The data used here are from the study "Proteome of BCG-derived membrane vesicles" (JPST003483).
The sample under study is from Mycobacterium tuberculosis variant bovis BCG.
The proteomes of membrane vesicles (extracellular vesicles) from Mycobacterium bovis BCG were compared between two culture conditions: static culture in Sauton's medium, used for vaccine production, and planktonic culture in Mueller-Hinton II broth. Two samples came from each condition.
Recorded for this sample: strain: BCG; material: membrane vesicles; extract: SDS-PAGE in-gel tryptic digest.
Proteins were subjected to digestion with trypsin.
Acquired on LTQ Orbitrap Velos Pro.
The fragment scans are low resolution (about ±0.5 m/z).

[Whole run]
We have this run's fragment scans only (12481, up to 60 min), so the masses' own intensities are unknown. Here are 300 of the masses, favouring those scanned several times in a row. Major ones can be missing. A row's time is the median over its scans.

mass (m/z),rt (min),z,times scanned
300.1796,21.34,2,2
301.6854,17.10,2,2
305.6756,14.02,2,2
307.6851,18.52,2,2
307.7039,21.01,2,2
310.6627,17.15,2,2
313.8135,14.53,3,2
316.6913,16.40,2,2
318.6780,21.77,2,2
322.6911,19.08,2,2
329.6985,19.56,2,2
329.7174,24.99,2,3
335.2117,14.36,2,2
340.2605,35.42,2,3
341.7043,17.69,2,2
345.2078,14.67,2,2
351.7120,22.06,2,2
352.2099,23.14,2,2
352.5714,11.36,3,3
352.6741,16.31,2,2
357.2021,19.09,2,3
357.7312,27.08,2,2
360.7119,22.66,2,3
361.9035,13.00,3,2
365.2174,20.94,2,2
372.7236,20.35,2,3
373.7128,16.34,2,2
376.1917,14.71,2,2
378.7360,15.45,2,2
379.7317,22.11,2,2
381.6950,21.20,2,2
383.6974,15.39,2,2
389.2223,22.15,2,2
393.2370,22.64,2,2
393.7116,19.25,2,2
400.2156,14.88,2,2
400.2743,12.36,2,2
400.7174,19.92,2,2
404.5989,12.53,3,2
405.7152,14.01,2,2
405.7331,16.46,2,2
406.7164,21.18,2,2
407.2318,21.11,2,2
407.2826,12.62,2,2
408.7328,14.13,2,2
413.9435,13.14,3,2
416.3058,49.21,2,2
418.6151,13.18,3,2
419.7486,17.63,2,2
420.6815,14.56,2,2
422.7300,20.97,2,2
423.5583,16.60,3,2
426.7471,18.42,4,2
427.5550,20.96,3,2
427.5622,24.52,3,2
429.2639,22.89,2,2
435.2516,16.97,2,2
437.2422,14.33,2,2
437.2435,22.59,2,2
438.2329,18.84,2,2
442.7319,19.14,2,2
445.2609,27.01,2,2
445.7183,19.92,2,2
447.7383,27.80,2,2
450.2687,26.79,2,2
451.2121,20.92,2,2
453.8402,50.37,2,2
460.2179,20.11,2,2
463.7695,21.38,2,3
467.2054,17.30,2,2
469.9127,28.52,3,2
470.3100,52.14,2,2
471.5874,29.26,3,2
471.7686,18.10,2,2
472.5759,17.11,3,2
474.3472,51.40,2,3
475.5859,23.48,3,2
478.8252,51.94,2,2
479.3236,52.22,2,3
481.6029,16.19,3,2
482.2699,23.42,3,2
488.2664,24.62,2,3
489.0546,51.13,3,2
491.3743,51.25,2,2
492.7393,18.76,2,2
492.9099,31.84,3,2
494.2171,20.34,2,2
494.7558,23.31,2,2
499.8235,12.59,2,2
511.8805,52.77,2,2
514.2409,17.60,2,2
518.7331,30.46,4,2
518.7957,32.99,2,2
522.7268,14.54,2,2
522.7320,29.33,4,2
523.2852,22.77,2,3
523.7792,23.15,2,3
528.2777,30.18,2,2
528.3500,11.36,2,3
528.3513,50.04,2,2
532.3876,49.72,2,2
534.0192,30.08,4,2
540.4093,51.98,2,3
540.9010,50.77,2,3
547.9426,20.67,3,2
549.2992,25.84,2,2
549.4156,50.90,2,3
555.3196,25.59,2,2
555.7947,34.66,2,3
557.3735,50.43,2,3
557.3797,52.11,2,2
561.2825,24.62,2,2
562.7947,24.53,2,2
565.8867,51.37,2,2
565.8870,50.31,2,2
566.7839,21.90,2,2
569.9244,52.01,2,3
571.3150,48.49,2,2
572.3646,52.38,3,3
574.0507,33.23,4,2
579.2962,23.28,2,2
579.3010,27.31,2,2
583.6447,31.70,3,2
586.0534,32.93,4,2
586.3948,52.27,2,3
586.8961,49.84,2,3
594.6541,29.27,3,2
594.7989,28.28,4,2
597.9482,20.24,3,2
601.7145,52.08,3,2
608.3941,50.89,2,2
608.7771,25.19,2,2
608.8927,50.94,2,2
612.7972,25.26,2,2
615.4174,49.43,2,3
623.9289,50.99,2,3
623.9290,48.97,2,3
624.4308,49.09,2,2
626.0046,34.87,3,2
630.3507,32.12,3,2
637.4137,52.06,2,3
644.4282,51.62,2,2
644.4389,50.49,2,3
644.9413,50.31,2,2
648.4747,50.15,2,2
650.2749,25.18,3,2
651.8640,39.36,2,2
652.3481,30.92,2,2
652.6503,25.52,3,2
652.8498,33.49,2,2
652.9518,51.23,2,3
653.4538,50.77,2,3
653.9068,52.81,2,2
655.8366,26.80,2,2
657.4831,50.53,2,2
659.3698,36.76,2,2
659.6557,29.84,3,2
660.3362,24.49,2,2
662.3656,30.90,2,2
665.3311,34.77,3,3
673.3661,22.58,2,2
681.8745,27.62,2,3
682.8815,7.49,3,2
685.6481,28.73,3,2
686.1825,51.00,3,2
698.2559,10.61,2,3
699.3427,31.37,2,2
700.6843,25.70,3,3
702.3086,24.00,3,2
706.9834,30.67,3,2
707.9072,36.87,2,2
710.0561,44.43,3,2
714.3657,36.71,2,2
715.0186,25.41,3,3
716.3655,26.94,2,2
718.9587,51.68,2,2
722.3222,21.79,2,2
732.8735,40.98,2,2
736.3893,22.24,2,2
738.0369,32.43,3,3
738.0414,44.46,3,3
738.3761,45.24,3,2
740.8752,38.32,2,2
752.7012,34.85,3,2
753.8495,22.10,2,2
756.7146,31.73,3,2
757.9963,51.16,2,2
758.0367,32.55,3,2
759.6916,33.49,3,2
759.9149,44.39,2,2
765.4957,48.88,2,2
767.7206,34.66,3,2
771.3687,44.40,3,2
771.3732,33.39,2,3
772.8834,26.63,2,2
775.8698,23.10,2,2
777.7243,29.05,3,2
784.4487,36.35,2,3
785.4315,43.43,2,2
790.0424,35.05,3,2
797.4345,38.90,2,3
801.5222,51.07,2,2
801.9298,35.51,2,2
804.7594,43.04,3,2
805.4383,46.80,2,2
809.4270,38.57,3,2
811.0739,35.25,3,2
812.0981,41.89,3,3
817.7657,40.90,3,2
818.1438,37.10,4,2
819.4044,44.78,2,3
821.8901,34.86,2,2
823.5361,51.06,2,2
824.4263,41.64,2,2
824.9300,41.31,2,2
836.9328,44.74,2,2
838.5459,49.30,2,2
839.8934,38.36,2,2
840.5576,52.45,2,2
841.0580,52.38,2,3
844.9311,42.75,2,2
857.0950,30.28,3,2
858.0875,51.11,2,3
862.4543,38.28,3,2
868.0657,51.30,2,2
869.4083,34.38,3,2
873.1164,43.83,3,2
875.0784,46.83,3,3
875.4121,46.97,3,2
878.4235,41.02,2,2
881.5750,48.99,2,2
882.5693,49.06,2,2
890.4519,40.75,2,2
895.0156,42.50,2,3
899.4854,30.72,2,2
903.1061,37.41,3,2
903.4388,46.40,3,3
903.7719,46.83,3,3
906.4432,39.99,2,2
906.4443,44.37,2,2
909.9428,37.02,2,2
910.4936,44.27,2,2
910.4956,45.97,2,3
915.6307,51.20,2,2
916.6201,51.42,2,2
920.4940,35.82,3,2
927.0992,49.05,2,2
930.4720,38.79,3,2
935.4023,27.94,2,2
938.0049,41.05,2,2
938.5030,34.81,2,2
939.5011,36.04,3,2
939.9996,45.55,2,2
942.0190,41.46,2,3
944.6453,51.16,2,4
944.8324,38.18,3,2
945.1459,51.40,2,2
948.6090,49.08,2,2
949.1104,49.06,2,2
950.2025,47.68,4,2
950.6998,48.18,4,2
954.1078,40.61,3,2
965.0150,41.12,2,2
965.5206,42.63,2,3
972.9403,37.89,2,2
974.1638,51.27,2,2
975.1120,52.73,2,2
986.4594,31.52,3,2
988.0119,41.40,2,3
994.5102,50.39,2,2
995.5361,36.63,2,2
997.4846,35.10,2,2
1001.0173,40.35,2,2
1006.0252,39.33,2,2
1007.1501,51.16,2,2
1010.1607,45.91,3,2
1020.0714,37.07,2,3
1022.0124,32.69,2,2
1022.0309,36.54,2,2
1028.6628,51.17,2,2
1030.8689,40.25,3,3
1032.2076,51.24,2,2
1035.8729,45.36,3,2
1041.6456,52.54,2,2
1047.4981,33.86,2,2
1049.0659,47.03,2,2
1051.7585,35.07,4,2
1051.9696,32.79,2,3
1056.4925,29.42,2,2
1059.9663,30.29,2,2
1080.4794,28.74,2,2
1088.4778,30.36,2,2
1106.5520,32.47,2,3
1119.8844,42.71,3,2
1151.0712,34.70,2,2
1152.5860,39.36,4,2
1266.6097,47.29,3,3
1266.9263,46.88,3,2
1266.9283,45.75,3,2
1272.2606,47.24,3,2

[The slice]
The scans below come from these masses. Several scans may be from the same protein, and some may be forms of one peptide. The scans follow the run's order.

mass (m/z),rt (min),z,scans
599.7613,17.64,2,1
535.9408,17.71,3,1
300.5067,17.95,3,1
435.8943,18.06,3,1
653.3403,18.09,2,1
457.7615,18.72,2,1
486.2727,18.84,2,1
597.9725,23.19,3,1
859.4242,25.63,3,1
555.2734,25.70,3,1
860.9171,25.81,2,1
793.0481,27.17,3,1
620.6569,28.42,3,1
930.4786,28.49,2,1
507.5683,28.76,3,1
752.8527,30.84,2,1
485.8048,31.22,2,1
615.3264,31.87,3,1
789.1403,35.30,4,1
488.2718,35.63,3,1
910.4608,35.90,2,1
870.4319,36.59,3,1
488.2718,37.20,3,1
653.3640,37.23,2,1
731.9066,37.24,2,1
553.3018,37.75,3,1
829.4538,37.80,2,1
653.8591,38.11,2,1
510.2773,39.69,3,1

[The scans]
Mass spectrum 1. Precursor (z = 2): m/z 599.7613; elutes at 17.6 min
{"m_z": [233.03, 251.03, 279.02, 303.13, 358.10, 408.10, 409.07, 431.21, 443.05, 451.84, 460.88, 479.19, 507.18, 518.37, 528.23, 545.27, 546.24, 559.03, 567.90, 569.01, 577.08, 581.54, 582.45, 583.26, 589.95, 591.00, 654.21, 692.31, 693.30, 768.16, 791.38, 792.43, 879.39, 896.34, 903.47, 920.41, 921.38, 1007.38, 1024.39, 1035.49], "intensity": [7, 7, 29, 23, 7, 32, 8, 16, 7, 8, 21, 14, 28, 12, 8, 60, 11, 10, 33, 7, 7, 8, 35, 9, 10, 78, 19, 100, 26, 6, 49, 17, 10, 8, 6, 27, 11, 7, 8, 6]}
Peak labels:
| m/z | ion |
|---|---|
| 303.13 | y2 +QR |
| 431.21 | y3 +Q |
| 545.27 | y4 +N |
| 692.31 | y5 +M[Oxidation] |
| 791.38 | y6 +V |
| 920.41 | y7 +E |
| 460.88 | y7^2 |
| 1035.49 | y8 +D |
| 518.37 | y8^2 |
| 279.02 | b2 +YD |
| 408.10 | b3 +E |
| 507.18 | b4 +V |
| 654.21 | b5 +M[Oxidation] |
| 768.16 | b6 +N |
| 896.34 | b7 +Q |
| 1024.39 | b8 +Q |
| 528.23 | y4-17 |
| 903.47 | y7-17 |
| 451.84 | y7-18^2 |
| 879.39 | b7-17 |
| 1007.38 | b8-17 |
| 251.03 | a2 |
| 479.19 | a4 |
| 591.00 | parent-18^2 |
| 409.07 | b3+i |
| 546.24 | y4+i |
| 693.30 | y5+i |
| 792.43 | y6+i |
| 921.38 | y7+i |
Possible peptides:
1. YDEVM[Oxidation]NQQR - 0.99

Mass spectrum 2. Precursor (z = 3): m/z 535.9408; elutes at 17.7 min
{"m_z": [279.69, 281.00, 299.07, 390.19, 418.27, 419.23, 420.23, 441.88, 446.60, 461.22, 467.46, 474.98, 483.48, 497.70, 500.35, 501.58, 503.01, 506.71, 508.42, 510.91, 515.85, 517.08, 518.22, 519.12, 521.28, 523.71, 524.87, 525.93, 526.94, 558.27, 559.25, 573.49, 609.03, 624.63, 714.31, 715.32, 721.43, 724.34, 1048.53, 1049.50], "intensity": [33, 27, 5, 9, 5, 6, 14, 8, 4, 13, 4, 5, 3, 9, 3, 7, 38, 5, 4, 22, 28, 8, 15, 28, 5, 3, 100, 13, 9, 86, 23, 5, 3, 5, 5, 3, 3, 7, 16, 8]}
Peak labels:
| m/z | ion |
|---|---|
| 390.19 | y4 |
| 461.22 | y5 +A |
| 558.27 | y6 +P |
| 279.69 | y6^2 |
| 714.31 | y8 +GV |
| 441.88 | y10^2 +PA |
| 497.70 | y17^3 |
| 724.34 | b8 |
| 1048.53 | b12 |
| 524.87 | b12^2 |
| 573.49 | b13^2 +P |
| 609.03 | b14^2 +A |
| 515.85 | b12-18^2 |
| 559.25 | y6+i |
| 715.32 | y8+i |
| 1049.50 | b12+i |
Possible peptides:
1. N[Deamidated]GGGAHKTPAGVPAGASR - 0.85

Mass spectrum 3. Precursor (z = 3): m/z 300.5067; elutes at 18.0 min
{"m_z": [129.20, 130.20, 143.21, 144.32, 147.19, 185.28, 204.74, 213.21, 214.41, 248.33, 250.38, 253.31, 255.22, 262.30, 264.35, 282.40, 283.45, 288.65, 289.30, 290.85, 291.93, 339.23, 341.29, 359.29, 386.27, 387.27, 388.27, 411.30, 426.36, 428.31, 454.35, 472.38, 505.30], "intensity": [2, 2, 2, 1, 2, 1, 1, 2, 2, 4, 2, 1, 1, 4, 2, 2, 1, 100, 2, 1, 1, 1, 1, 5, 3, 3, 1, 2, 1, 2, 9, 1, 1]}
Peak labels:
| m/z | ion |
|---|---|
| 288.65 | y2 +LR |
| 359.29 | y3 +A |
| 454.35 | b4 |
| 262.30 | b5-18^2 |
Possible peptides:
1. ERAPSALR - 0.80

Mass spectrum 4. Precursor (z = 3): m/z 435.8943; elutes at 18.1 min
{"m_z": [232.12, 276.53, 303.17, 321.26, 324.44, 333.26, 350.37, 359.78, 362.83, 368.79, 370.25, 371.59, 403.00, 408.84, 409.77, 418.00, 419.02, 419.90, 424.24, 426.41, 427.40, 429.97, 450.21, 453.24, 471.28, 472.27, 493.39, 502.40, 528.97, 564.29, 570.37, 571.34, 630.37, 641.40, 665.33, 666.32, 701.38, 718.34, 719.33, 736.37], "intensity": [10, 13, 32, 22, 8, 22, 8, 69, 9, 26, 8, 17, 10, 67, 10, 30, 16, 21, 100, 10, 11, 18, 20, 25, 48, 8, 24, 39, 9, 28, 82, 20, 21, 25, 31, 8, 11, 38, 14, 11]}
Peak labels:
| m/z | ion |
|---|---|
| 232.12 | y2 +GR |
| 303.17 | y3 +A |
| 450.21 | y4 +M[Oxidation] |
| 564.29 | y5 +N |
| 665.33 | y6 +T |
| 333.26 | y6^2 |
| 736.37 | y7 +A |
| 368.79 | y7^2 |
| 418.00 | y8^2 +V |
| 370.25 | b4 |
| 471.28 | b5 +T |
| 570.37 | b6 +V |
| 641.40 | b7 +A |
| 321.26 | b7^2 |
| 502.40 | b10^2 +TNM[Oxidation] |
| 324.44 | y6-18^2 |
| 453.24 | b5-18 |
| 362.83 | b8-18^2 |
| 419.90 | b9-18^2 |
| 493.39 | b10-18^2 |
| 528.97 | b11-18^2 |
| 429.97 | parent-18^3 |
| 472.27 | b5+i |
| 571.34 | b6+i |
| 666.32 | y6+i |
Possible peptides:
1. RGGVTVATNM[Oxidation]AGR - 0.99

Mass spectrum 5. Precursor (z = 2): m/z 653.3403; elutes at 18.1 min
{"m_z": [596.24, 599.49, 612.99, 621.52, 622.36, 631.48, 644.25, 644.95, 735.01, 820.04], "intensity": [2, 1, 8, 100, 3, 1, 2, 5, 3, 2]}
Peak labels: no ion series assigned
Possible peptides: not identified

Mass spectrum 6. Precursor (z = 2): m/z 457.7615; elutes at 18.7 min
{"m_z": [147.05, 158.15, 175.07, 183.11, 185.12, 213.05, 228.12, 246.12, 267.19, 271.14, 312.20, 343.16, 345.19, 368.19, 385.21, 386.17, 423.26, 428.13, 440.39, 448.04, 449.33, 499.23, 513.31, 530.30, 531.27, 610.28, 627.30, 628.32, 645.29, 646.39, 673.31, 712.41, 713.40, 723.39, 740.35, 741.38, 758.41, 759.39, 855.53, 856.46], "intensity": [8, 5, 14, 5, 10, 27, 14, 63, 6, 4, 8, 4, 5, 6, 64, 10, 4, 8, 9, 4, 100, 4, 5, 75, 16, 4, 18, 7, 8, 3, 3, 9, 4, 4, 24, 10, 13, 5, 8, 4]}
Peak labels:
| m/z | ion |
|---|---|
| 175.07 | y1 +R |
| 530.30 | y4 +NQL |
| 645.29 | y5 +D |
| 758.41 | y6 +I |
| 385.21 | b3 +RID |
| 499.23 | b4 +N |
| 627.30 | b5 +Q |
| 740.35 | b6 +L |
| 158.15 | y1-17 |
| 271.14 | y2-17 |
| 513.31 | y4-17 |
| 368.19 | b3-17 |
| 610.28 | b5-17 |
| 723.39 | b6-17 |
| 712.41 | a6 |
| 386.17 | b3+i |
| 531.27 | y4+i |
| 646.39 | y5+i |
| 759.39 | y6+i |
Possible peptides:
1. RIDNQLR - 0.50
2. RLDNQLR - 0.50

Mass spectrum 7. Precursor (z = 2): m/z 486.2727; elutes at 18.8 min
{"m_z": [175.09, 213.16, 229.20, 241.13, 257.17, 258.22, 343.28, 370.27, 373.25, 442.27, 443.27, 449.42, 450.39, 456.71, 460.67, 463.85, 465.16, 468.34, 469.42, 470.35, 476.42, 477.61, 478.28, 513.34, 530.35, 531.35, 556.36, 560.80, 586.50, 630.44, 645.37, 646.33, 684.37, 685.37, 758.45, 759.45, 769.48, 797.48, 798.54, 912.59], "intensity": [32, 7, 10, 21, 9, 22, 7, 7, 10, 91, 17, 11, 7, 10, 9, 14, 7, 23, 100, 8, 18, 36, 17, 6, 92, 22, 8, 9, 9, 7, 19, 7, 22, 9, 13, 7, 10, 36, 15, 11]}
Peak labels:
| m/z | ion |
|---|---|
| 175.09 | y1 +R |
| 530.35 | y4 +NQL |
| 645.37 | y5 +D |
| 758.45 | y6 +I |
| 442.27 | b3 +[Carbamidomethyl]-RID |
| 556.36 | b4 +N |
| 684.37 | b5 +Q |
| 797.48 | b6 +L |
| 513.34 | y4-17 |
| 769.48 | a6 |
| 477.61 | parent-18^2 |
| 443.27 | b3+i |
| 531.35 | y4+i |
| 646.33 | y5+i |
| 685.37 | b5+i |
| 759.45 | y6+i |
| 798.54 | b6+i |
Possible peptides:
1. [Carbamidomethyl]-RIDNQLR - 0.70
2. [Carbamidomethyl]-RLDNQLR - 0.10

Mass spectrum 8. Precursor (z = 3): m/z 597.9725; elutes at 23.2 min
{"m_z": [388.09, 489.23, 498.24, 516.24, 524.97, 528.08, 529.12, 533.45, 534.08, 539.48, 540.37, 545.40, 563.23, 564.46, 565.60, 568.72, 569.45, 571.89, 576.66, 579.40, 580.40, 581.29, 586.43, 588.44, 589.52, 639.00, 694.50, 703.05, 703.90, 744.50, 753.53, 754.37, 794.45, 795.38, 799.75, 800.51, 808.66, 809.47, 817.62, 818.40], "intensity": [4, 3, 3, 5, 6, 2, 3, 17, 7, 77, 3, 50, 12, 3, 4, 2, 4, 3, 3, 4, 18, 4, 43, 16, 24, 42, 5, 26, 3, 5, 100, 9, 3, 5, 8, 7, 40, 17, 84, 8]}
Peak labels:
| m/z | ion |
|---|---|
| 524.97 | y8^2 |
| 589.52 | y9^2 +E |
| 639.00 | y10^2 +V |
| 703.05 | y11^2 +Q |
| 753.53 | y12^2 +T |
| 817.62 | y13^2 +Q |
| 545.40 | y13^3 |
| 388.09 | b4 |
| 516.24 | b5 +Q |
| 580.40 | y9-18^2 |
| 498.24 | b5-18 |
Possible peptides:
1. SAQTQVEQQNFEVRK - 0.90

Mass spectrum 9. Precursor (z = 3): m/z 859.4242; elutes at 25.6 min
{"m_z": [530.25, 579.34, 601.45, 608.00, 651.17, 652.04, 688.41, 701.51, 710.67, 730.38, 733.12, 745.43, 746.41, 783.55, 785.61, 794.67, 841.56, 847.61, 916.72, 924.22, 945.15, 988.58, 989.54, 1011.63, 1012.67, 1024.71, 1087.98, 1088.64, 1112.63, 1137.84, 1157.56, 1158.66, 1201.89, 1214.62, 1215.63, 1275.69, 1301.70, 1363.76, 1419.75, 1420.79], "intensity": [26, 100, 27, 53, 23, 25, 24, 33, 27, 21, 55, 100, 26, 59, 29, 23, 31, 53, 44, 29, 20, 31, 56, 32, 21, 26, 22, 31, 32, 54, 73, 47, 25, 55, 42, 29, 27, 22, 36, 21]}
Peak labels:
| m/z | ion |
|---|---|
| 530.25 | y4 |
| 601.45 | y5 +A |
| 688.41 | y6 +S |
| 745.43 | y7 +G |
| 989.54 | y9 +ED |
| 1157.56 | y11 +PA |
| 579.34 | y11^2 |
| 1214.62 | y12 +G |
| 608.00 | y12^2 |
| 1301.70 | y13 +S |
| 651.17 | y13^2 |
| 733.12 | y14^2 +Y |
| 783.55 | y15^2 +T |
| 924.22 | y18^2 +PAL |
| 730.38 | b8 |
| 1011.63 | b11 +PAL |
| 1112.63 | b12 +T |
| 1275.69 | b13 +Y |
| 1419.75 | b15 +SG |
| 710.67 | b15^2 |
| 794.67 | b17^2 +PA |
| 916.72 | b19^2 +ED |
| 945.15 | b20^2 +G |
| 988.58 | b21^2 +S |
| 1087.98 | b23^2 +AQ |
| 1137.84 | b24^2 +V |
| 1201.89 | b25^2 +Q |
| 701.51 | b15-18^2 |
| 785.61 | b17-18^2 |
| 746.41 | y7+i |
| 1012.67 | b11+i |
| 1158.66 | y11+i |
| 1215.63 | y12+i |
| 1420.79 | b15+i |
Possible peptides:
1. AKGVASESPALTYSGPAEDGSAQVQR - 0.99

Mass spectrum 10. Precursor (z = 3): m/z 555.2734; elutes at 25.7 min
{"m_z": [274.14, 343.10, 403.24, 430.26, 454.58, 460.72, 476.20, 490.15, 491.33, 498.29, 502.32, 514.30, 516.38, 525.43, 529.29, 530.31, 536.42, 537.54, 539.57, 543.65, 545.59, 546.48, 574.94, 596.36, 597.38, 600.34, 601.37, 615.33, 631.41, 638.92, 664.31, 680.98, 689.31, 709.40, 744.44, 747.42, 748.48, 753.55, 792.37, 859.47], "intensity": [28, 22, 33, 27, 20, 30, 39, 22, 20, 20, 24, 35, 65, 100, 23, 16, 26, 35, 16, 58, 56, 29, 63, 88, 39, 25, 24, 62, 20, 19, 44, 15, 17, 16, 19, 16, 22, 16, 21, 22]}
Relative to scan 8, the neutral mass is about 128.10 Da lighter. Shifted by that mass, divided by the ion's charge: that scan's y8^2 to 460.72 (y7^2 here), y9^2 to 525.43 (y8^2 here), y10^2 to 574.94 (y9^2 here), y11^2 to 638.92 (y10^2 here), y12^2 to 689.31 (y11^2 here).
Peak labels:
| m/z | ion |
|---|---|
| 274.14 | y2 +VR |
| 403.24 | y3 +E |
| 664.31 | y5 +NF |
| 792.37 | y6 +Q |
| 460.72 | y7^2 +Q |
| 525.43 | y8^2 +E |
| 574.94 | y9^2 +V |
| 638.92 | y10^2 +Q |
| 689.31 | y11^2 +T |
| 753.55 | y12^2 +Q |
| 615.33 | b6 |
| 631.41 | b11^2 |
| 498.29 | b5-18 |
| 516.38 | b5 or y8-18^2 |
| 744.44 | b7 or y12-18^2 |
Possible peptides:
1. SAQTQVEQQNFEVR - 0.99

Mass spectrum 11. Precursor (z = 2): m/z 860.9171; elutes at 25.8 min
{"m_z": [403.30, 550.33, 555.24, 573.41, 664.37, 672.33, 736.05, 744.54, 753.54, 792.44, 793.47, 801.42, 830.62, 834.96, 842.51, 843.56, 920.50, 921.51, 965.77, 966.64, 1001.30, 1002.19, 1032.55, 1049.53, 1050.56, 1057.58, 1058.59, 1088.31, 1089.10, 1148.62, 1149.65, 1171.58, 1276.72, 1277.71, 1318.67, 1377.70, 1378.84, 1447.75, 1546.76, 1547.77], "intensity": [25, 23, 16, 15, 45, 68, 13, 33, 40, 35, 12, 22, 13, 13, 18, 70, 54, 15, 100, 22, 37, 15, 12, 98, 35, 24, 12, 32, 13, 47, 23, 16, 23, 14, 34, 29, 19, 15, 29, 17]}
Compared with scan 10, the neutral mass is about 57.02 Da heavier. Shared peaks include that scan's y3, y5, y6 and y12^2. Shifted by that mass: scan 10's b6 to 672.33.
Peak labels:
| m/z | ion |
|---|---|
| 403.30 | y3 +EVR |
| 550.33 | y4 +F |
| 664.37 | y5 +N |
| 792.44 | y6 +Q |
| 920.50 | y7 +Q |
| 1049.53 | y8 +E |
| 1148.62 | y9 +V |
| 1276.72 | y10 +Q |
| 1377.70 | y11 +T |
| 753.54 | y12^2 +Q |
| 573.41 | b5 |
| 672.33 | b6 +V |
| 801.42 | b7 +E |
| 1057.58 | b9 +QQ |
| 1171.58 | b10 +N |
| 1318.67 | b11 +F |
| 1447.75 | b12 +E |
| 1546.76 | b13 +V |
| 1032.55 | y8-17 |
| 744.54 | y12-18^2 |
| 555.24 | b5-18 |
| 793.47 | y6+i |
| 921.51 | y7+i |
| 1050.56 | y8+i |
| 1058.59 | b9+i |
| 1149.65 | y9+i |
| 1277.71 | y10+i |
| 1378.84 | y11+i |
| 1547.77 | b13+i |
Possible peptides:
1. [Carbamidomethyl]-SAQTQVEQQNFEVR - 0.70

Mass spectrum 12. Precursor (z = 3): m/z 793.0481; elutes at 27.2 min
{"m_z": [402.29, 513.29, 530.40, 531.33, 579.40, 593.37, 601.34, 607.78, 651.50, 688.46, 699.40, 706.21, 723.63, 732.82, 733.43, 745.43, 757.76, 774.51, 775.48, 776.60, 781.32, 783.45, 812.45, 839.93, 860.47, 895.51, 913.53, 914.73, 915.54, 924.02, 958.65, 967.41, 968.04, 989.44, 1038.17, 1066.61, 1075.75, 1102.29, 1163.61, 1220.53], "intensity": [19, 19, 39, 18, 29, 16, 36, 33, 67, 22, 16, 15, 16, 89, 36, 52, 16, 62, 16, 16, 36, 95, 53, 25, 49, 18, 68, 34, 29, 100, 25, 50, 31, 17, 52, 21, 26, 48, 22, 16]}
Compared with scan 9, the neutral mass is about 199.13 Da lighter. The peaks in common include that scan's y7, y9, y11^2, y12^2, y13^2, y14^2, y15^2 and y18^2. Shifted by that mass, divided by the ion's charge: scan 9's b11 to 812.45 (b9 here), b12 to 913.53 (b10 here), b15 to 1220.53 (b13 here), b24^2 to 1038.17 (b22^2 here), b25^2 to 1102.29 (b23^2 here).
Peak labels:
| m/z | ion |
|---|---|
| 402.29 | y3 +VQR |
| 530.40 | y4 +Q |
| 601.34 | y5 +A |
| 688.46 | y6 +S |
| 745.43 | y7 +G |
| 860.47 | y8 +D |
| 989.44 | y9 +E |
| 579.40 | y11^2 +PA |
| 607.78 | y12^2 +G |
| 651.50 | y13^2 +S |
| 732.82 | y14^2 +Y |
| 783.45 | y15^2 +T |
| 839.93 | y16^2 +L |
| 924.02 | y18^2 +PA |
| 967.41 | y19^2 +S |
| 1075.75 | y21^2 +SE |
| 699.40 | b8 |
| 812.45 | b9 +L |
| 913.53 | b10 +T |
| 1163.61 | b12 +YS |
| 1220.53 | b13 +G |
| 1038.17 | b22^2 |
| 1102.29 | b23^2 +Q |
| 958.65 | y19-18^2 |
| 1066.61 | y21-18^2 |
| 895.51 | b10-18 |
| 513.29 | b6-18 or y4-17 |
Possible peptides:
1. GVASESPALTYSGPAEDGSAQVQR - 0.99

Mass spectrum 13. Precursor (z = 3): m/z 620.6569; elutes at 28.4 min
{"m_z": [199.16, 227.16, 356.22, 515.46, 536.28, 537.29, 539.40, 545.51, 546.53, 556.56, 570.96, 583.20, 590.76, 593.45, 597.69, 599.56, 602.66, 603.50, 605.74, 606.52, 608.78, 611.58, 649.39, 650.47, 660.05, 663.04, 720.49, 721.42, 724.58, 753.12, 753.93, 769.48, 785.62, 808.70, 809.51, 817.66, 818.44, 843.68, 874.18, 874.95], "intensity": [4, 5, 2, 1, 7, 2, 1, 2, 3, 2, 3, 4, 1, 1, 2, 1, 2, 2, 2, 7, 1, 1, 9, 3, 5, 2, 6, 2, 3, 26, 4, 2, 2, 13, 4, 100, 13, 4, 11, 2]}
Peak labels:
| m/z | ion |
|---|---|
| 536.28 | y4 |
| 649.39 | y5 +L |
| 546.53 | y9^2 |
| 660.05 | y11^2 +NL |
| 724.58 | y12^2 +E |
| 753.12 | y13^2 +G |
| 817.66 | y14^2 +E |
| 545.51 | y14^3 |
| 874.18 | y15^2 +L |
| 583.20 | y15^3 |
| 227.16 | b2 +IL |
| 570.96 | b10^2 |
| 606.52 | b11^2 +A |
| 663.04 | b12^2 +L |
| 843.68 | b15^2 +DM[Oxidation]V |
| 808.70 | y14-18^2 |
| 199.16 | a2 |
| 537.29 | y4+i |
| 650.47 | y5+i |
Possible peptides:
1. ILEGENLKDQALDM[Oxidation]VR - 0.99

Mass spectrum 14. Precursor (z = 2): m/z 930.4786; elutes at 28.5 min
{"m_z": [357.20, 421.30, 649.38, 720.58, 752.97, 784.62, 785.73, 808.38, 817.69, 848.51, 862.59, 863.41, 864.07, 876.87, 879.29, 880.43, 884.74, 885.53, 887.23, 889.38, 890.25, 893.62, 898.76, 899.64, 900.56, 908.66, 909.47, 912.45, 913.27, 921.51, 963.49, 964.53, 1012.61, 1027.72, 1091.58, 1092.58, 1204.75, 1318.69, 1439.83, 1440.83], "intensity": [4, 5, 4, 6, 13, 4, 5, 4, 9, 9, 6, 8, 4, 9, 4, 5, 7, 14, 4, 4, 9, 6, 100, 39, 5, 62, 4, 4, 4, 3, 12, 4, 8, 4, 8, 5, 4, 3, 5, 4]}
The same neutral mass as scan 13, in a different charge state and at about the same time. Recurring here: scan 13's y5, y13^2 and y14^2.
Peak labels:
| m/z | ion |
|---|---|
| 421.30 | y3 +M[Oxidation]VR |
| 649.38 | y5 +LD |
| 848.51 | y7 +QA |
| 963.49 | y8 +D |
| 1091.58 | y9 +K |
| 1204.75 | y10 +L |
| 1318.69 | y11 +N |
| 752.97 | y13^2 +GE |
| 817.69 | y14^2 +E |
| 1012.61 | b9 |
| 1439.83 | b13 |
| 921.51 | parent-18^2 |
| 964.53 | y8+i |
| 1092.58 | y9+i |
| 1440.83 | b13+i |
Possible peptides:
1. ILEGENLKDQALDM[Oxidation]VR - 0.99

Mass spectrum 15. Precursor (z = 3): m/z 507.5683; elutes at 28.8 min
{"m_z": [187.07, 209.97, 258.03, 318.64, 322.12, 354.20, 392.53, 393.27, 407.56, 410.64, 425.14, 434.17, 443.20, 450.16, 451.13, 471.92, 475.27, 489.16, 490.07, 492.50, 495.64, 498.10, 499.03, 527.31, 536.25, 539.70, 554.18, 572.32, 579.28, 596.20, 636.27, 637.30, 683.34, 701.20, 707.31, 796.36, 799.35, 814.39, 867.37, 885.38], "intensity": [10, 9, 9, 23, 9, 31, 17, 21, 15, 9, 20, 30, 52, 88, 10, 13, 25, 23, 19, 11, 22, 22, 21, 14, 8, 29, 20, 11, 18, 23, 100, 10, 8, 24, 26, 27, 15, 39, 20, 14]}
Peak labels:
| m/z | ion |
|---|---|
| 322.12 | y2 +M[Oxidation]R |
| 393.27 | y3 +A |
| 450.16 | y4 +G |
| 579.28 | y5 +E |
| 636.27 | y6 +G |
| 318.64 | y6^2 |
| 707.31 | y7 +A |
| 354.20 | y7^2 |
| 410.64 | y8^2 +I |
| 475.27 | y9^2 +E |
| 539.70 | y10^2 +E |
| 596.20 | y11^2 +L |
| 572.32 | b5 |
| 701.20 | b6 +E |
| 814.39 | b7 +I |
| 885.38 | b8 +A |
| 471.92 | b9^2 +G |
| 536.25 | b10^2 +E |
| 683.34 | b6-18 |
| 796.36 | b7-18 |
| 867.37 | b8-18 |
| 434.17 | b8-18^2 |
| 527.31 | b10-18^2 |
| 443.20 | b4 or b8^2 |
| 451.13 | y4+i |
| 637.30 | y6+i |
Possible peptides:
1. EAELEEIAGEGAM[Oxidation]R - 0.99

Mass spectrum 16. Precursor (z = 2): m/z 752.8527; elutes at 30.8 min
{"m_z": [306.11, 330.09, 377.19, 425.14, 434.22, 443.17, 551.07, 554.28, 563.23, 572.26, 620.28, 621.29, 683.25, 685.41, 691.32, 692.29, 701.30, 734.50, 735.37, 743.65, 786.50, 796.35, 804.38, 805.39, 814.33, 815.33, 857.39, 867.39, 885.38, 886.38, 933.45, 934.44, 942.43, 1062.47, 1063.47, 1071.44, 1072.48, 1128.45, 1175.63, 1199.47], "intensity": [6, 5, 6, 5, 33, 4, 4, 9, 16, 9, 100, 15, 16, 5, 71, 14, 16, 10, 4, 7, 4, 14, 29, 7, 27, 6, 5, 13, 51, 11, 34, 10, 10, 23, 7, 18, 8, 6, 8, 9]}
Relative to scan 15, the neutral mass is about 15.99 Da lighter. Recurring here: scan 15's b5, b6, b7 and b8. Moved by the same mass: that scan's y2 to 306.11, y3 to 377.19, y4 to 434.22, y5 to 563.23, y6 to 620.28.
Peak labels:
| m/z | ion |
|---|---|
| 306.11 | y2 +MR |
| 377.19 | y3 +A |
| 434.22 | y4 +G |
| 563.23 | y5 +E |
| 620.28 | y6 +G |
| 691.32 | y7 +A |
| 804.38 | y8 +I |
| 933.45 | y9 +E |
| 1062.47 | y10 +E |
| 1175.63 | y11 +L |
| 330.09 | b3 +EAE |
| 443.17 | b4 +L |
| 572.26 | b5 +E |
| 701.30 | b6 +E |
| 814.33 | b7 +I |
| 885.38 | b8 +A |
| 942.43 | b9 +G |
| 1071.44 | b10 +E |
| 1128.45 | b11 +G |
| 1199.47 | b12 +A |
| 425.14 | b4-18 |
| 554.28 | b5-18 |
| 683.25 | b6-18 |
| 796.35 | b7-18 |
| 867.39 | b8-18 |
| 857.39 | a8 |
| 621.29 | y6+i |
| 692.29 | y7+i |
| 805.39 | y8+i |
| 815.33 | b7+i |
| 886.38 | b8+i |
| 934.44 | y9+i |
| 1063.47 | y10+i |
| 1072.48 | b10+i |
Possible peptides:
1. EAELEEIAGEGAMR - 0.99

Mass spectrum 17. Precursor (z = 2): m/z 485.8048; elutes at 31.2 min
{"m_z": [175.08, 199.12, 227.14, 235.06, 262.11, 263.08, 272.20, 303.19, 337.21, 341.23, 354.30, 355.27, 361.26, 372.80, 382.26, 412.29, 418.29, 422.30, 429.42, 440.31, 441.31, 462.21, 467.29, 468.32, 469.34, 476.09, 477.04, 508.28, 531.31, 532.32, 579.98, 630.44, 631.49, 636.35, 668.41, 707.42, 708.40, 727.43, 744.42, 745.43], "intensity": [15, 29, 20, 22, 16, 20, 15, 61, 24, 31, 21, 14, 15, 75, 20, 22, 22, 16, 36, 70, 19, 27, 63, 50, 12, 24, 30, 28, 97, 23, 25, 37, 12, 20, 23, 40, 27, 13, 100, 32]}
Peak labels:
| m/z | ion |
|---|---|
| 303.19 | y2 +RK |
| 418.29 | y3 +D |
| 531.31 | y4 +I |
| 630.44 | y5 +V |
| 744.42 | y6 +N |
| 372.80 | y6^2 |
| 429.42 | y7^2 +L |
| 227.14 | b2 +LL |
| 341.23 | b3 +N |
| 440.31 | b4 +V |
| 668.41 | b6 +ID |
| 727.43 | y6-17 |
| 422.30 | b4-18 |
| 199.12 | a2 |
| 412.29 | a4 |
| 477.04 | parent-18^2 |
| 441.31 | b4+i |
| 532.32 | y4+i |
| 631.49 | y5+i |
| 745.43 | y6+i |
Possible peptides:
1. LLNVIDRK - 0.99

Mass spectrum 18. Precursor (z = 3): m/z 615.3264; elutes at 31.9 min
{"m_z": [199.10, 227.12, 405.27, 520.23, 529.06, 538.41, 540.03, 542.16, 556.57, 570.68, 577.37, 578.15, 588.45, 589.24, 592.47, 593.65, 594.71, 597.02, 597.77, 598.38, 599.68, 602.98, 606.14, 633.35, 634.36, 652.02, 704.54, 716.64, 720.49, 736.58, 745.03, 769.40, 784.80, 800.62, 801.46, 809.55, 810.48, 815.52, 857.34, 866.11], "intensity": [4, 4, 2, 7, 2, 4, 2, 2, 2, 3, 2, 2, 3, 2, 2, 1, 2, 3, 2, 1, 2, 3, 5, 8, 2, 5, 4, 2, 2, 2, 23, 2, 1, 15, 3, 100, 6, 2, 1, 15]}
Relative to scan 14, this peptide measures about 15.99 Da lighter. Shifted by that mass, divided by the ion's charge: scan 14's y5 to 633.35, y13^2 to 745.03, y14^2 to 809.55.
Peak labels:
| m/z | ion |
|---|---|
| 520.23 | y4 |
| 633.35 | y5 +L |
| 538.41 | y9^2 |
| 652.02 | y11^2 +NL |
| 716.64 | y12^2 +E |
| 745.03 | y13^2 +G |
| 809.55 | y14^2 +E |
| 866.11 | y15^2 +L |
| 227.12 | b2 +IL |
| 769.40 | b7 |
| 570.68 | b10^2 +KDQ |
| 800.62 | y14-18^2 |
| 199.10 | a2 |
| 634.36 | y5+i |
Possible peptides:
1. ILEGENLKDQALDMVR - 0.99

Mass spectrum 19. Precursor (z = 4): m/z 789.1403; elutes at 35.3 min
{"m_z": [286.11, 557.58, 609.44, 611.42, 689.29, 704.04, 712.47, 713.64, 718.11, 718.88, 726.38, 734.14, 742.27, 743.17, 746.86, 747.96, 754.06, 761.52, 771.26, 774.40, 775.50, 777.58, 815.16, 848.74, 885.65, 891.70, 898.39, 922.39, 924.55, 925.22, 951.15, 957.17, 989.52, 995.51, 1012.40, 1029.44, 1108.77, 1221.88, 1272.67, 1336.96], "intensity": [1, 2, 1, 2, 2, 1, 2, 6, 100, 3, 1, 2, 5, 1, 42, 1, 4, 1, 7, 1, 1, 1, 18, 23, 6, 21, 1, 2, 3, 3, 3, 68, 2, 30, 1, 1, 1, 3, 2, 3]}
Peak labels:
| m/z | ion |
|---|---|
| 1221.88 | y21^2 |
| 815.16 | y21^3 |
| 848.74 | y22^3 +T |
| 1336.96 | y23^2 +E |
| 891.70 | y23^3 |
| 924.55 | y24^3 +V |
| 995.51 | y26^3 +DP |
| 611.42 | b6 |
| 712.47 | b7 +T |
| 742.27 | b14-18^2 |
Possible peptides:
1. GLDPVETPEEYEAAWHSELPIVKEEASK - 0.90

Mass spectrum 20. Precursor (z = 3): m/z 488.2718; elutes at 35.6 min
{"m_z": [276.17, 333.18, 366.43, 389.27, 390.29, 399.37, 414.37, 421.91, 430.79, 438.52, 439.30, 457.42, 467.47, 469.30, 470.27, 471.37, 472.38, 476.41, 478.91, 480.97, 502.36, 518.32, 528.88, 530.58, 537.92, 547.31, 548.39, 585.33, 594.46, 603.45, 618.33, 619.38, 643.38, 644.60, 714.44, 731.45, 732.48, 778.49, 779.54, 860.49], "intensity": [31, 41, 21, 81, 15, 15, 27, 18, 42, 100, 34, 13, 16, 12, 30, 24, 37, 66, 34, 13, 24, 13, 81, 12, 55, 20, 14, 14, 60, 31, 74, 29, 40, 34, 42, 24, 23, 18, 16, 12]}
Peak labels:
| m/z | ion |
|---|---|
| 276.17 | y2 +TR |
| 389.27 | y3 +L |
| 502.36 | y4 +L |
| 603.45 | y5 +T |
| 547.31 | b5 |
| 618.33 | b6 +A |
| 731.45 | b7 +L |
| 366.43 | b7^2 |
| 860.49 | b8 +E |
| 430.79 | b8^2 |
| 537.92 | b10^2 +TL |
| 594.46 | b11^2 +L |
| 414.37 | y7-18^2 |
| 421.91 | b8-18^2 |
| 585.33 | b11-18^2 or y5-18 |
| 390.29 | y3+i |
| 619.38 | b6+i |
Possible peptides:
1. RFN[Deamidated]GAALETLLTR - 0.95

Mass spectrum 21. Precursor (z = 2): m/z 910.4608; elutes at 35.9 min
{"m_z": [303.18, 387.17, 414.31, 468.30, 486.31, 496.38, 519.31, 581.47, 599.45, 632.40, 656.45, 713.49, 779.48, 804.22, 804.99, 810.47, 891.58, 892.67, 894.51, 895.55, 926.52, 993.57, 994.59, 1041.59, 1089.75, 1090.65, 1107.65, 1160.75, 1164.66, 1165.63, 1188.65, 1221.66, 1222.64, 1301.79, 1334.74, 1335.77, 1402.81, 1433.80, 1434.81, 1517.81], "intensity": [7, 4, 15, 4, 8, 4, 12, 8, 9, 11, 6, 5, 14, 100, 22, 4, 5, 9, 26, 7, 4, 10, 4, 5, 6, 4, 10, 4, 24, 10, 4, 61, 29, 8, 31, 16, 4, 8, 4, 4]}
Peak labels:
| m/z | ion |
|---|---|
| 303.18 | y2 +QR |
| 519.31 | y4 +TD |
| 632.40 | y5 +L |
| 779.48 | y6 +F |
| 894.51 | y7 +D |
| 993.57 | y8 +V |
| 1107.65 | y9 +N |
| 1164.66 | y10 +G |
| 1221.66 | y11 +G |
| 1334.74 | y12 +L |
| 1433.80 | y13 +V |
| 387.17 | b4 |
| 486.31 | b5 +V |
| 599.45 | b6 +L |
| 656.45 | b7 +G |
| 713.49 | b8 +G |
| 926.52 | b10 +NV |
| 1041.59 | b11 +D |
| 1188.65 | b12 +F |
| 1301.79 | b13 +L |
| 1402.81 | b14 +T |
| 1517.81 | b15 +D |
| 1089.75 | y9-18 |
| 468.30 | b5-18 |
| 581.47 | b6-18 |
| 810.47 | b9-17 |
| 1160.75 | a12 |
| 895.55 | y7+i |
| 994.59 | y8+i |
| 1165.63 | y10+i |
| 1222.64 | y11+i |
| 1335.77 | y12+i |
| 1434.81 | y13+i |
Possible peptides:
1. GTDIVLGGNVDFLTDQR - 0.99

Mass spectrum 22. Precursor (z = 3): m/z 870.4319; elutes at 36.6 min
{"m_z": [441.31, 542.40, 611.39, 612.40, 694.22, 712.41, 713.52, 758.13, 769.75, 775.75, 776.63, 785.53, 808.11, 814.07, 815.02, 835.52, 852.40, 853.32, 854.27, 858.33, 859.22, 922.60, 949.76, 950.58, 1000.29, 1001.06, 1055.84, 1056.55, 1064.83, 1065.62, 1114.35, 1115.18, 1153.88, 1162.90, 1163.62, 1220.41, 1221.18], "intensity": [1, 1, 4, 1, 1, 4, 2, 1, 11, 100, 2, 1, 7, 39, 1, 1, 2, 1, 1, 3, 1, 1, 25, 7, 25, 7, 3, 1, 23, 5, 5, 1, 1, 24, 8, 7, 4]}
Relative to scan 19, this peptide measures about 544.26 Da lighter. Recurring here: that scan's b6 and b7. Moved by the same mass, divided by the ion's charge: that scan's y21^2 to 949.76 (y16^2 here), y23^2 to 1064.83 (y18^2 here), y26^3 to 814.07 (y21^3 here).
Peak labels:
| m/z | ion |
|---|---|
| 949.76 | y16^2 |
| 1000.29 | y17^2 +T |
| 1064.83 | y18^2 +E |
| 1114.35 | y19^2 +V |
| 1162.90 | y20^2 +P |
| 775.75 | y20^3 |
| 1220.41 | y21^2 +D |
| 814.07 | y21^3 |
| 611.39 | b6 |
| 712.41 | b7 +T |
| 769.75 | y20-18^3 |
| 612.40 | b6+i |
| 713.52 | b7+i |
Possible peptides:
1. GLDPVETPEEYEAAWHSELPIVK - 0.90

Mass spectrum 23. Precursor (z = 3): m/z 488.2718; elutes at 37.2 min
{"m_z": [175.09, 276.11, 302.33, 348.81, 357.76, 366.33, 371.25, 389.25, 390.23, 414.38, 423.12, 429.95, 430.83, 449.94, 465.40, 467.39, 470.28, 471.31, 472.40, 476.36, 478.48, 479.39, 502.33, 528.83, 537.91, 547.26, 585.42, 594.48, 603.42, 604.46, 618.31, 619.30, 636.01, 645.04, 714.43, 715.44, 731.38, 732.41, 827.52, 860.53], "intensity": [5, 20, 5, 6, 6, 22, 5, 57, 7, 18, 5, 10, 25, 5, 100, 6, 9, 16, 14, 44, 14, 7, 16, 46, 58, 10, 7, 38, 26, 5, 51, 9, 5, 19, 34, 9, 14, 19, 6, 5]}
Same precursor as scan 20, but 2 min later. The peaks in common include scan 20's b8, b8^2, b10^2, b11^2, y2, y3, y4 and y5.
Peak labels:
| m/z | ion |
|---|---|
| 175.09 | y1 +R |
| 276.11 | y2 +T |
| 389.25 | y3 +L |
| 502.33 | y4 +L |
| 603.42 | y5 +T |
| 302.33 | y5^2 |
| 732.41 | y6 +E |
| 423.12 | y7^2 +L |
| 476.36 | b4 |
| 547.26 | b5 +A |
| 618.31 | b6 +A |
| 731.38 | b7 +L |
| 366.33 | b7^2 |
| 860.53 | b8 +E |
| 430.83 | b8^2 |
| 537.91 | b10^2 +TL |
| 594.48 | b11^2 +L |
| 371.25 | y3-18 |
| 827.52 | y7-18 |
| 414.38 | y7-18^2 |
| 449.94 | y8-18^2 |
| 528.83 | b10-18^2 |
| 636.01 | b12-18^2 |
| 645.04 | b12^2 or y12-18^2 |
| 390.23 | y3+i |
| 604.46 | y5+i |
| 619.30 | b6+i |
Possible peptides:
1. RFN[Deamidated]GAALETLLTR - 0.90

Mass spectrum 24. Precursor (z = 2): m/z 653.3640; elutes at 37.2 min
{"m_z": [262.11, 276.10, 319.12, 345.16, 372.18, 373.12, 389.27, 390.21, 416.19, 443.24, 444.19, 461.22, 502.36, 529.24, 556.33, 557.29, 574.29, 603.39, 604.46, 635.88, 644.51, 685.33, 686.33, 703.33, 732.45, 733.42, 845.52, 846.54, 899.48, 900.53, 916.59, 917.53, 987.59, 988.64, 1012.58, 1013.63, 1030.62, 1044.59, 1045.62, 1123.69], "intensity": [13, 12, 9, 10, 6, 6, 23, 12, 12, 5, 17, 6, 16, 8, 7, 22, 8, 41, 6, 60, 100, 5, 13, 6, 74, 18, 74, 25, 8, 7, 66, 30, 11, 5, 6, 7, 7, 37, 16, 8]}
Compared with scan 20, this peptide measures about 157.08 Da lighter. Shared peaks include that scan's y2, y3, y4 and y5. Shifted by that mass: that scan's b5 to 390.21 (b4 here), b6 to 461.22 (b5 here), b7 to 574.29 (b6 here), b8 to 703.33 (b7 here).
Peak labels:
| m/z | ion |
|---|---|
| 276.10 | y2 +TR |
| 389.27 | y3 +L |
| 502.36 | y4 +L |
| 603.39 | y5 +T |
| 732.45 | y6 +E |
| 845.52 | y7 +L |
| 916.59 | y8 +A |
| 987.59 | y9 +A |
| 1044.59 | y10 +G |
| 262.11 | b2 +FN |
| 319.12 | b3 +G |
| 390.21 | b4 +A |
| 461.22 | b5 +A |
| 574.29 | b6 +L |
| 703.33 | b7 +E |
| 917.53 | b9 +TL |
| 1030.62 | b10 +L |
| 372.18 | b4-18 |
| 443.24 | b5-18 |
| 444.19 | b5-17 |
| 556.33 | b6-18 |
| 557.29 | b6-17 |
| 685.33 | b7-18 |
| 686.33 | b7-17 |
| 1012.58 | b10-18 |
| 1013.63 | b10-17 |
| 644.51 | parent-18^2 |
| 604.46 | y5+i |
| 733.42 | y6+i |
| 846.54 | y7+i |
| 988.64 | y9+i |
| 1045.62 | y10+i |
Possible peptides:
1. FNGAALETLLTR - 0.99

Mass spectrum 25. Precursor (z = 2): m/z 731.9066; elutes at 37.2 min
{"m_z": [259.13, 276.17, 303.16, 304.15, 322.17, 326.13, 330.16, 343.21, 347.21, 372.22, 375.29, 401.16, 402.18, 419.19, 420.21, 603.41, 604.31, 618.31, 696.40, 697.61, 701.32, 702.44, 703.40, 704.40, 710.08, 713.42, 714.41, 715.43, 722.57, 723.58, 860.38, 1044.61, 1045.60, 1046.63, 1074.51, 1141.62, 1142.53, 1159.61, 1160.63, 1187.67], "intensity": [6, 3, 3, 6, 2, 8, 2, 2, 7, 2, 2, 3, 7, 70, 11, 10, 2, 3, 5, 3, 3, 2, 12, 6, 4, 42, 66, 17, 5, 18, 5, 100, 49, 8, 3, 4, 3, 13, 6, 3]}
The same neutral mass as scan 20, at another charge, but 2 min later. Recurring here: that scan's b6, b8 and y5.
Peak labels:
| m/z | ion |
|---|---|
| 603.41 | y5 |
| 1044.61 | y10 |
| 1159.61 | y11 +N[Deamidated] |
| 304.15 | b2 +RF |
| 419.19 | b3 +N[Deamidated] |
| 618.31 | b6 +GAA |
| 860.38 | b8 +LE |
| 1074.51 | b10 +TL |
| 1187.67 | b11 +L |
| 259.13 | y2-17 |
| 372.22 | y3-17 |
| 1141.62 | y11-18 |
| 401.16 | b3-18 |
| 402.18 | b3-17 |
| 713.42 | b7-18 |
| 703.40 | a7 |
| 714.41 | b7-17 or y6-18 |
| 420.21 | b3+i |
| 604.31 | y5+i |
| 1045.60 | y10+i |
| 1160.63 | y11+i |
Possible peptides:
1. RFN[Deamidated]GAALETLLTR - 0.99

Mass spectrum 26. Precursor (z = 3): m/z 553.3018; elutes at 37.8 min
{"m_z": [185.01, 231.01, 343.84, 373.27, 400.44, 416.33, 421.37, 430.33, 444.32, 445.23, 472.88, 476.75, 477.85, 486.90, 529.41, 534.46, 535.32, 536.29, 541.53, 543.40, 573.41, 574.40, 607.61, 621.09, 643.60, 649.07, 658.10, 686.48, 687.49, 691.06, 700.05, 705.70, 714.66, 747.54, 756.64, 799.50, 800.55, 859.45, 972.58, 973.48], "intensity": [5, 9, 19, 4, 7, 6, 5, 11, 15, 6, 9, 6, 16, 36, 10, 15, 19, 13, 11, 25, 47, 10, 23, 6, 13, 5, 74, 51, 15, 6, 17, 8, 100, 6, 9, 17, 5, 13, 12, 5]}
Peak labels:
| m/z | ion |
|---|---|
| 373.27 | y3 +LLK |
| 444.32 | y4 +A |
| 573.41 | y5 +E |
| 686.48 | y6 +L |
| 343.84 | y6^2 |
| 799.50 | y7 +L |
| 400.44 | y7^2 |
| 529.41 | y9^2 +EE |
| 607.61 | y10^2 +R |
| 658.10 | y11^2 +T |
| 714.66 | y12^2 +L |
| 476.75 | y12^3 |
| 231.01 | b2 +DD |
| 445.23 | b4 +LT |
| 859.45 | b7 +REE |
| 430.33 | b7^2 |
| 972.58 | b8 +L |
| 486.90 | b8^2 |
| 543.40 | b9^2 +L |
| 643.60 | b11^2 +EA |
| 700.05 | b12^2 +L |
| 756.64 | b13^2 +L |
| 649.07 | y11-18^2 |
| 421.37 | b7-18^2 |
| 477.85 | b8-18^2 |
| 534.46 | b9-18^2 |
| 691.06 | b12-18^2 |
| 747.54 | b13-18^2 |
| 574.40 | y5+i |
| 687.49 | y6+i |
| 800.55 | y7+i |
| 973.48 | b8+i |
Possible peptides:
1. DDLTREELLEALLK - 0.99

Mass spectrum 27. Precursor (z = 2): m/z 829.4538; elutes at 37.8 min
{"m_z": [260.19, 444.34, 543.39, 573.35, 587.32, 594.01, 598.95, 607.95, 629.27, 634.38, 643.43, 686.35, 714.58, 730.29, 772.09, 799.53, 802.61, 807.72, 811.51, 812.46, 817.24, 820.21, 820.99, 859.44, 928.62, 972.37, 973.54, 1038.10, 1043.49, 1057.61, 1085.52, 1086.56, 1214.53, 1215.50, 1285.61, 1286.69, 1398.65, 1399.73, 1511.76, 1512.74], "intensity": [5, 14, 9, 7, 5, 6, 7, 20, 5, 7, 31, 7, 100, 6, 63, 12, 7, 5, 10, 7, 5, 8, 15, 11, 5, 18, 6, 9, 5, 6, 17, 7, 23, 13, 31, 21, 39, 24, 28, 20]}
Same neutral mass as scan 26, at another charge and at about the same time. The peaks in common include that scan's b8, b9^2, b11^2, y4, y5, y6, y7 and y12^2.
Peak labels:
| m/z | ion |
|---|---|
| 260.19 | y2 +LK |
| 444.34 | y4 +AL |
| 573.35 | y5 +E |
| 686.35 | y6 +L |
| 799.53 | y7 +L |
| 928.62 | y8 +E |
| 1057.61 | y9 +E |
| 714.58 | y12^2 +LTR |
| 772.09 | y13^2 +D |
| 730.29 | b6 |
| 859.44 | b7 +E |
| 972.37 | b8 +L |
| 1085.52 | b9 +L |
| 543.39 | b9^2 |
| 1214.53 | b10 +E |
| 1285.61 | b11 +A |
| 643.43 | b11^2 |
| 1398.65 | b12 +L |
| 1511.76 | b13 +L |
| 820.21 | parent-18^2 |
| 973.54 | b8+i |
| 1086.56 | b9+i |
| 1215.50 | b10+i |
| 1286.69 | b11+i |
| 1399.73 | b12+i |
| 1512.74 | b13+i |
Possible peptides:
1. DDLTREELLEALLK - 0.99

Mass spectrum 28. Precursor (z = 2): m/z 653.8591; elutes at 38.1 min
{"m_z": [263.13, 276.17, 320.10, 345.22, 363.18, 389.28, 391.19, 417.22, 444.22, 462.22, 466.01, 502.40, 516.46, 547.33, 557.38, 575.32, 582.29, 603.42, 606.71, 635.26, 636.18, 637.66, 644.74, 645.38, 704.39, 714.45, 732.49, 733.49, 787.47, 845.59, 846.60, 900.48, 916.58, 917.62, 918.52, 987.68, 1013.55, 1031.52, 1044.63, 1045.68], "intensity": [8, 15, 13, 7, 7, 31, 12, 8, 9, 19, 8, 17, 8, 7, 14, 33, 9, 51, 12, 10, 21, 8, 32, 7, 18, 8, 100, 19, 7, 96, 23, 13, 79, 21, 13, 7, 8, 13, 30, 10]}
Against scan 24, this peptide measures about 0.99 Da heavier. Recurring here: that scan's y3, y4, y5, y6, y7, y8, y9 and y10.
Peak labels:
| m/z | ion |
|---|---|
| 276.17 | y2 +TR |
| 389.28 | y3 +L |
| 502.40 | y4 +L |
| 603.42 | y5 +T |
| 732.49 | y6 +E |
| 845.59 | y7 +L |
| 916.58 | y8 +A |
| 987.68 | y9 +A |
| 1044.63 | y10 +G |
| 263.13 | b2 +FN[Deamidated] |
| 320.10 | b3 +G |
| 391.19 | b4 +A |
| 462.22 | b5 +A |
| 575.32 | b6 +L |
| 704.39 | b7 +E |
| 918.52 | b9 +TL |
| 1031.52 | b10 +L |
| 714.45 | y6-18 |
| 444.22 | b5-18 |
| 557.38 | b6-18 |
| 787.47 | b8-18 |
| 900.48 | b9-18 |
| 1013.55 | b10-18 |
| 363.18 | a4 |
| 547.33 | a6 |
| 644.74 | parent-18^2 |
| 733.49 | y6+i |
| 846.60 | y7+i |
| 917.62 | y8+i |
| 1045.68 | y10+i |
Possible peptides:
1. FN[Deamidated]GAALETLLTR - 0.95

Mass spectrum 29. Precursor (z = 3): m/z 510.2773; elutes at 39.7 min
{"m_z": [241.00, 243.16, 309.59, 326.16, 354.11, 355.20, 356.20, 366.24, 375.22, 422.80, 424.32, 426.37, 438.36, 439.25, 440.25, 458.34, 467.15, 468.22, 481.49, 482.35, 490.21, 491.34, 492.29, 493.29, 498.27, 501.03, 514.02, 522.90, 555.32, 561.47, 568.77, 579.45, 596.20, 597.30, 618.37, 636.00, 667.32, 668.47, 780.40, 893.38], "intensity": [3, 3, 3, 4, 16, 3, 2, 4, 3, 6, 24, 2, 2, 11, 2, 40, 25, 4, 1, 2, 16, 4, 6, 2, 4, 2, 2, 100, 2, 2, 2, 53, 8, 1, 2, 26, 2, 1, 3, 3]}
Peak labels:
| m/z | ion |
|---|---|
| 375.22 | y3 +AER |
| 490.21 | y4 +D |
| 309.59 | y5^2 +K |
| 366.24 | y6^2 +L |
| 422.80 | y7^2 +L |
| 458.34 | y8^2 +A |
| 522.90 | y9^2 +E |
| 579.45 | y10^2 +L |
| 636.00 | y11^2 +L |
| 424.32 | y11^3 |
| 241.00 | b2-18 |
| 354.11 | b3-18 |
| 467.15 | b4-18 |
| 596.20 | b5-18 |
| 667.32 | b6-18 |
| 780.40 | b7-18 |
| 355.20 | b3-18+i |
| 468.22 | b4-18+i |
| 491.34 | y4+i |
| 597.30 | b5-18+i |
Possible peptides:
1. EELLEALLKDAER - 0.99

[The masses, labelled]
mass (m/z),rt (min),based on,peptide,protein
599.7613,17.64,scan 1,YDEVM[Oxidation]NQQR,secA1
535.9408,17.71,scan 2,N[Deamidated]GGGAHKTPAGVPAGASR,secA1
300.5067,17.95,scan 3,ERAPSALR (uncertain),"secA1, if the peptide is right"
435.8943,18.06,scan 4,RGGVTVATNM[Oxidation]AGR,secA1
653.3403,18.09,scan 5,no label,-
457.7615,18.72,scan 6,RIDNQLR (I or L uncertain),secA1 (or a close relative)
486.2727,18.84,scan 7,[Carbamidomethyl]-RIDNQLR (uncertain),"secA1 (or a close relative), if the peptide is right"
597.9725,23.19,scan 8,SAQTQVEQQNFEVRK,secA1
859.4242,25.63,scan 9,AKGVASESPALTYSGPAEDGSAQVQR,secA1
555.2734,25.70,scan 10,SAQTQVEQQNFEVR,secA1
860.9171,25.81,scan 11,[Carbamidomethyl]-SAQTQVEQQNFEVR (uncertain),"secA1, if the peptide is right"
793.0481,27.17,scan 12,GVASESPALTYSGPAEDGSAQVQR,secA1
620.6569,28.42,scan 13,ILEGENLKDQALDM[Oxidation]VR,secA1
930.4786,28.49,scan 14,ILEGENLKDQALDM[Oxidation]VR,secA1
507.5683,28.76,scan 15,EAELEEIAGEGAM[Oxidation]R,secA1
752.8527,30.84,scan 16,EAELEEIAGEGAMR,secA1
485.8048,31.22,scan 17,LLNVIDRK,secA1
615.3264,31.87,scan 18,ILEGENLKDQALDMVR,secA1
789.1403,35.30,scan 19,GLDPVETPEEYEAAWHSELPIVKEEASK,secA1
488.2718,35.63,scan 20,RFN[Deamidated]GAALETLLTR,secA1
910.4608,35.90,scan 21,GTDIVLGGNVDFLTDQR,secA1
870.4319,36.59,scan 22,GLDPVETPEEYEAAWHSELPIVK,secA1
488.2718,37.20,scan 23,RFN[Deamidated]GAALETLLTR,secA1
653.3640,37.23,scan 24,FNGAALETLLTR,secA1
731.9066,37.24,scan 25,RFN[Deamidated]GAALETLLTR,secA1
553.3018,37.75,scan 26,DDLTREELLEALLK,secA1
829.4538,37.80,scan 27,DDLTREELLEALLK,secA1
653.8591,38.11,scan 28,FN[Deamidated]GAALETLLTR,secA1
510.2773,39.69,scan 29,EELLEALLKDAER,secA1

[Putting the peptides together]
- Scans 1, 2, 4, 6, 8, 9, 10, 12, 13, 14, 15, 16, 17, 18, 19, 20, 21, 22, 23, 24, 25, 26, 27, 28 and 29: 18 peptides of Protein translocase subunit SecA 1 (secA1, P9WGP5). These scans cover residues 478-507, 512-539, 562-568, 593-605, 625-639, 644-652, 662-677, 728-745, 751-764, 771-778 and 883-926 of its 949 residues. 1 of the peptides could also come from a close relative. Scans 3, 7 and 11 may belong here too.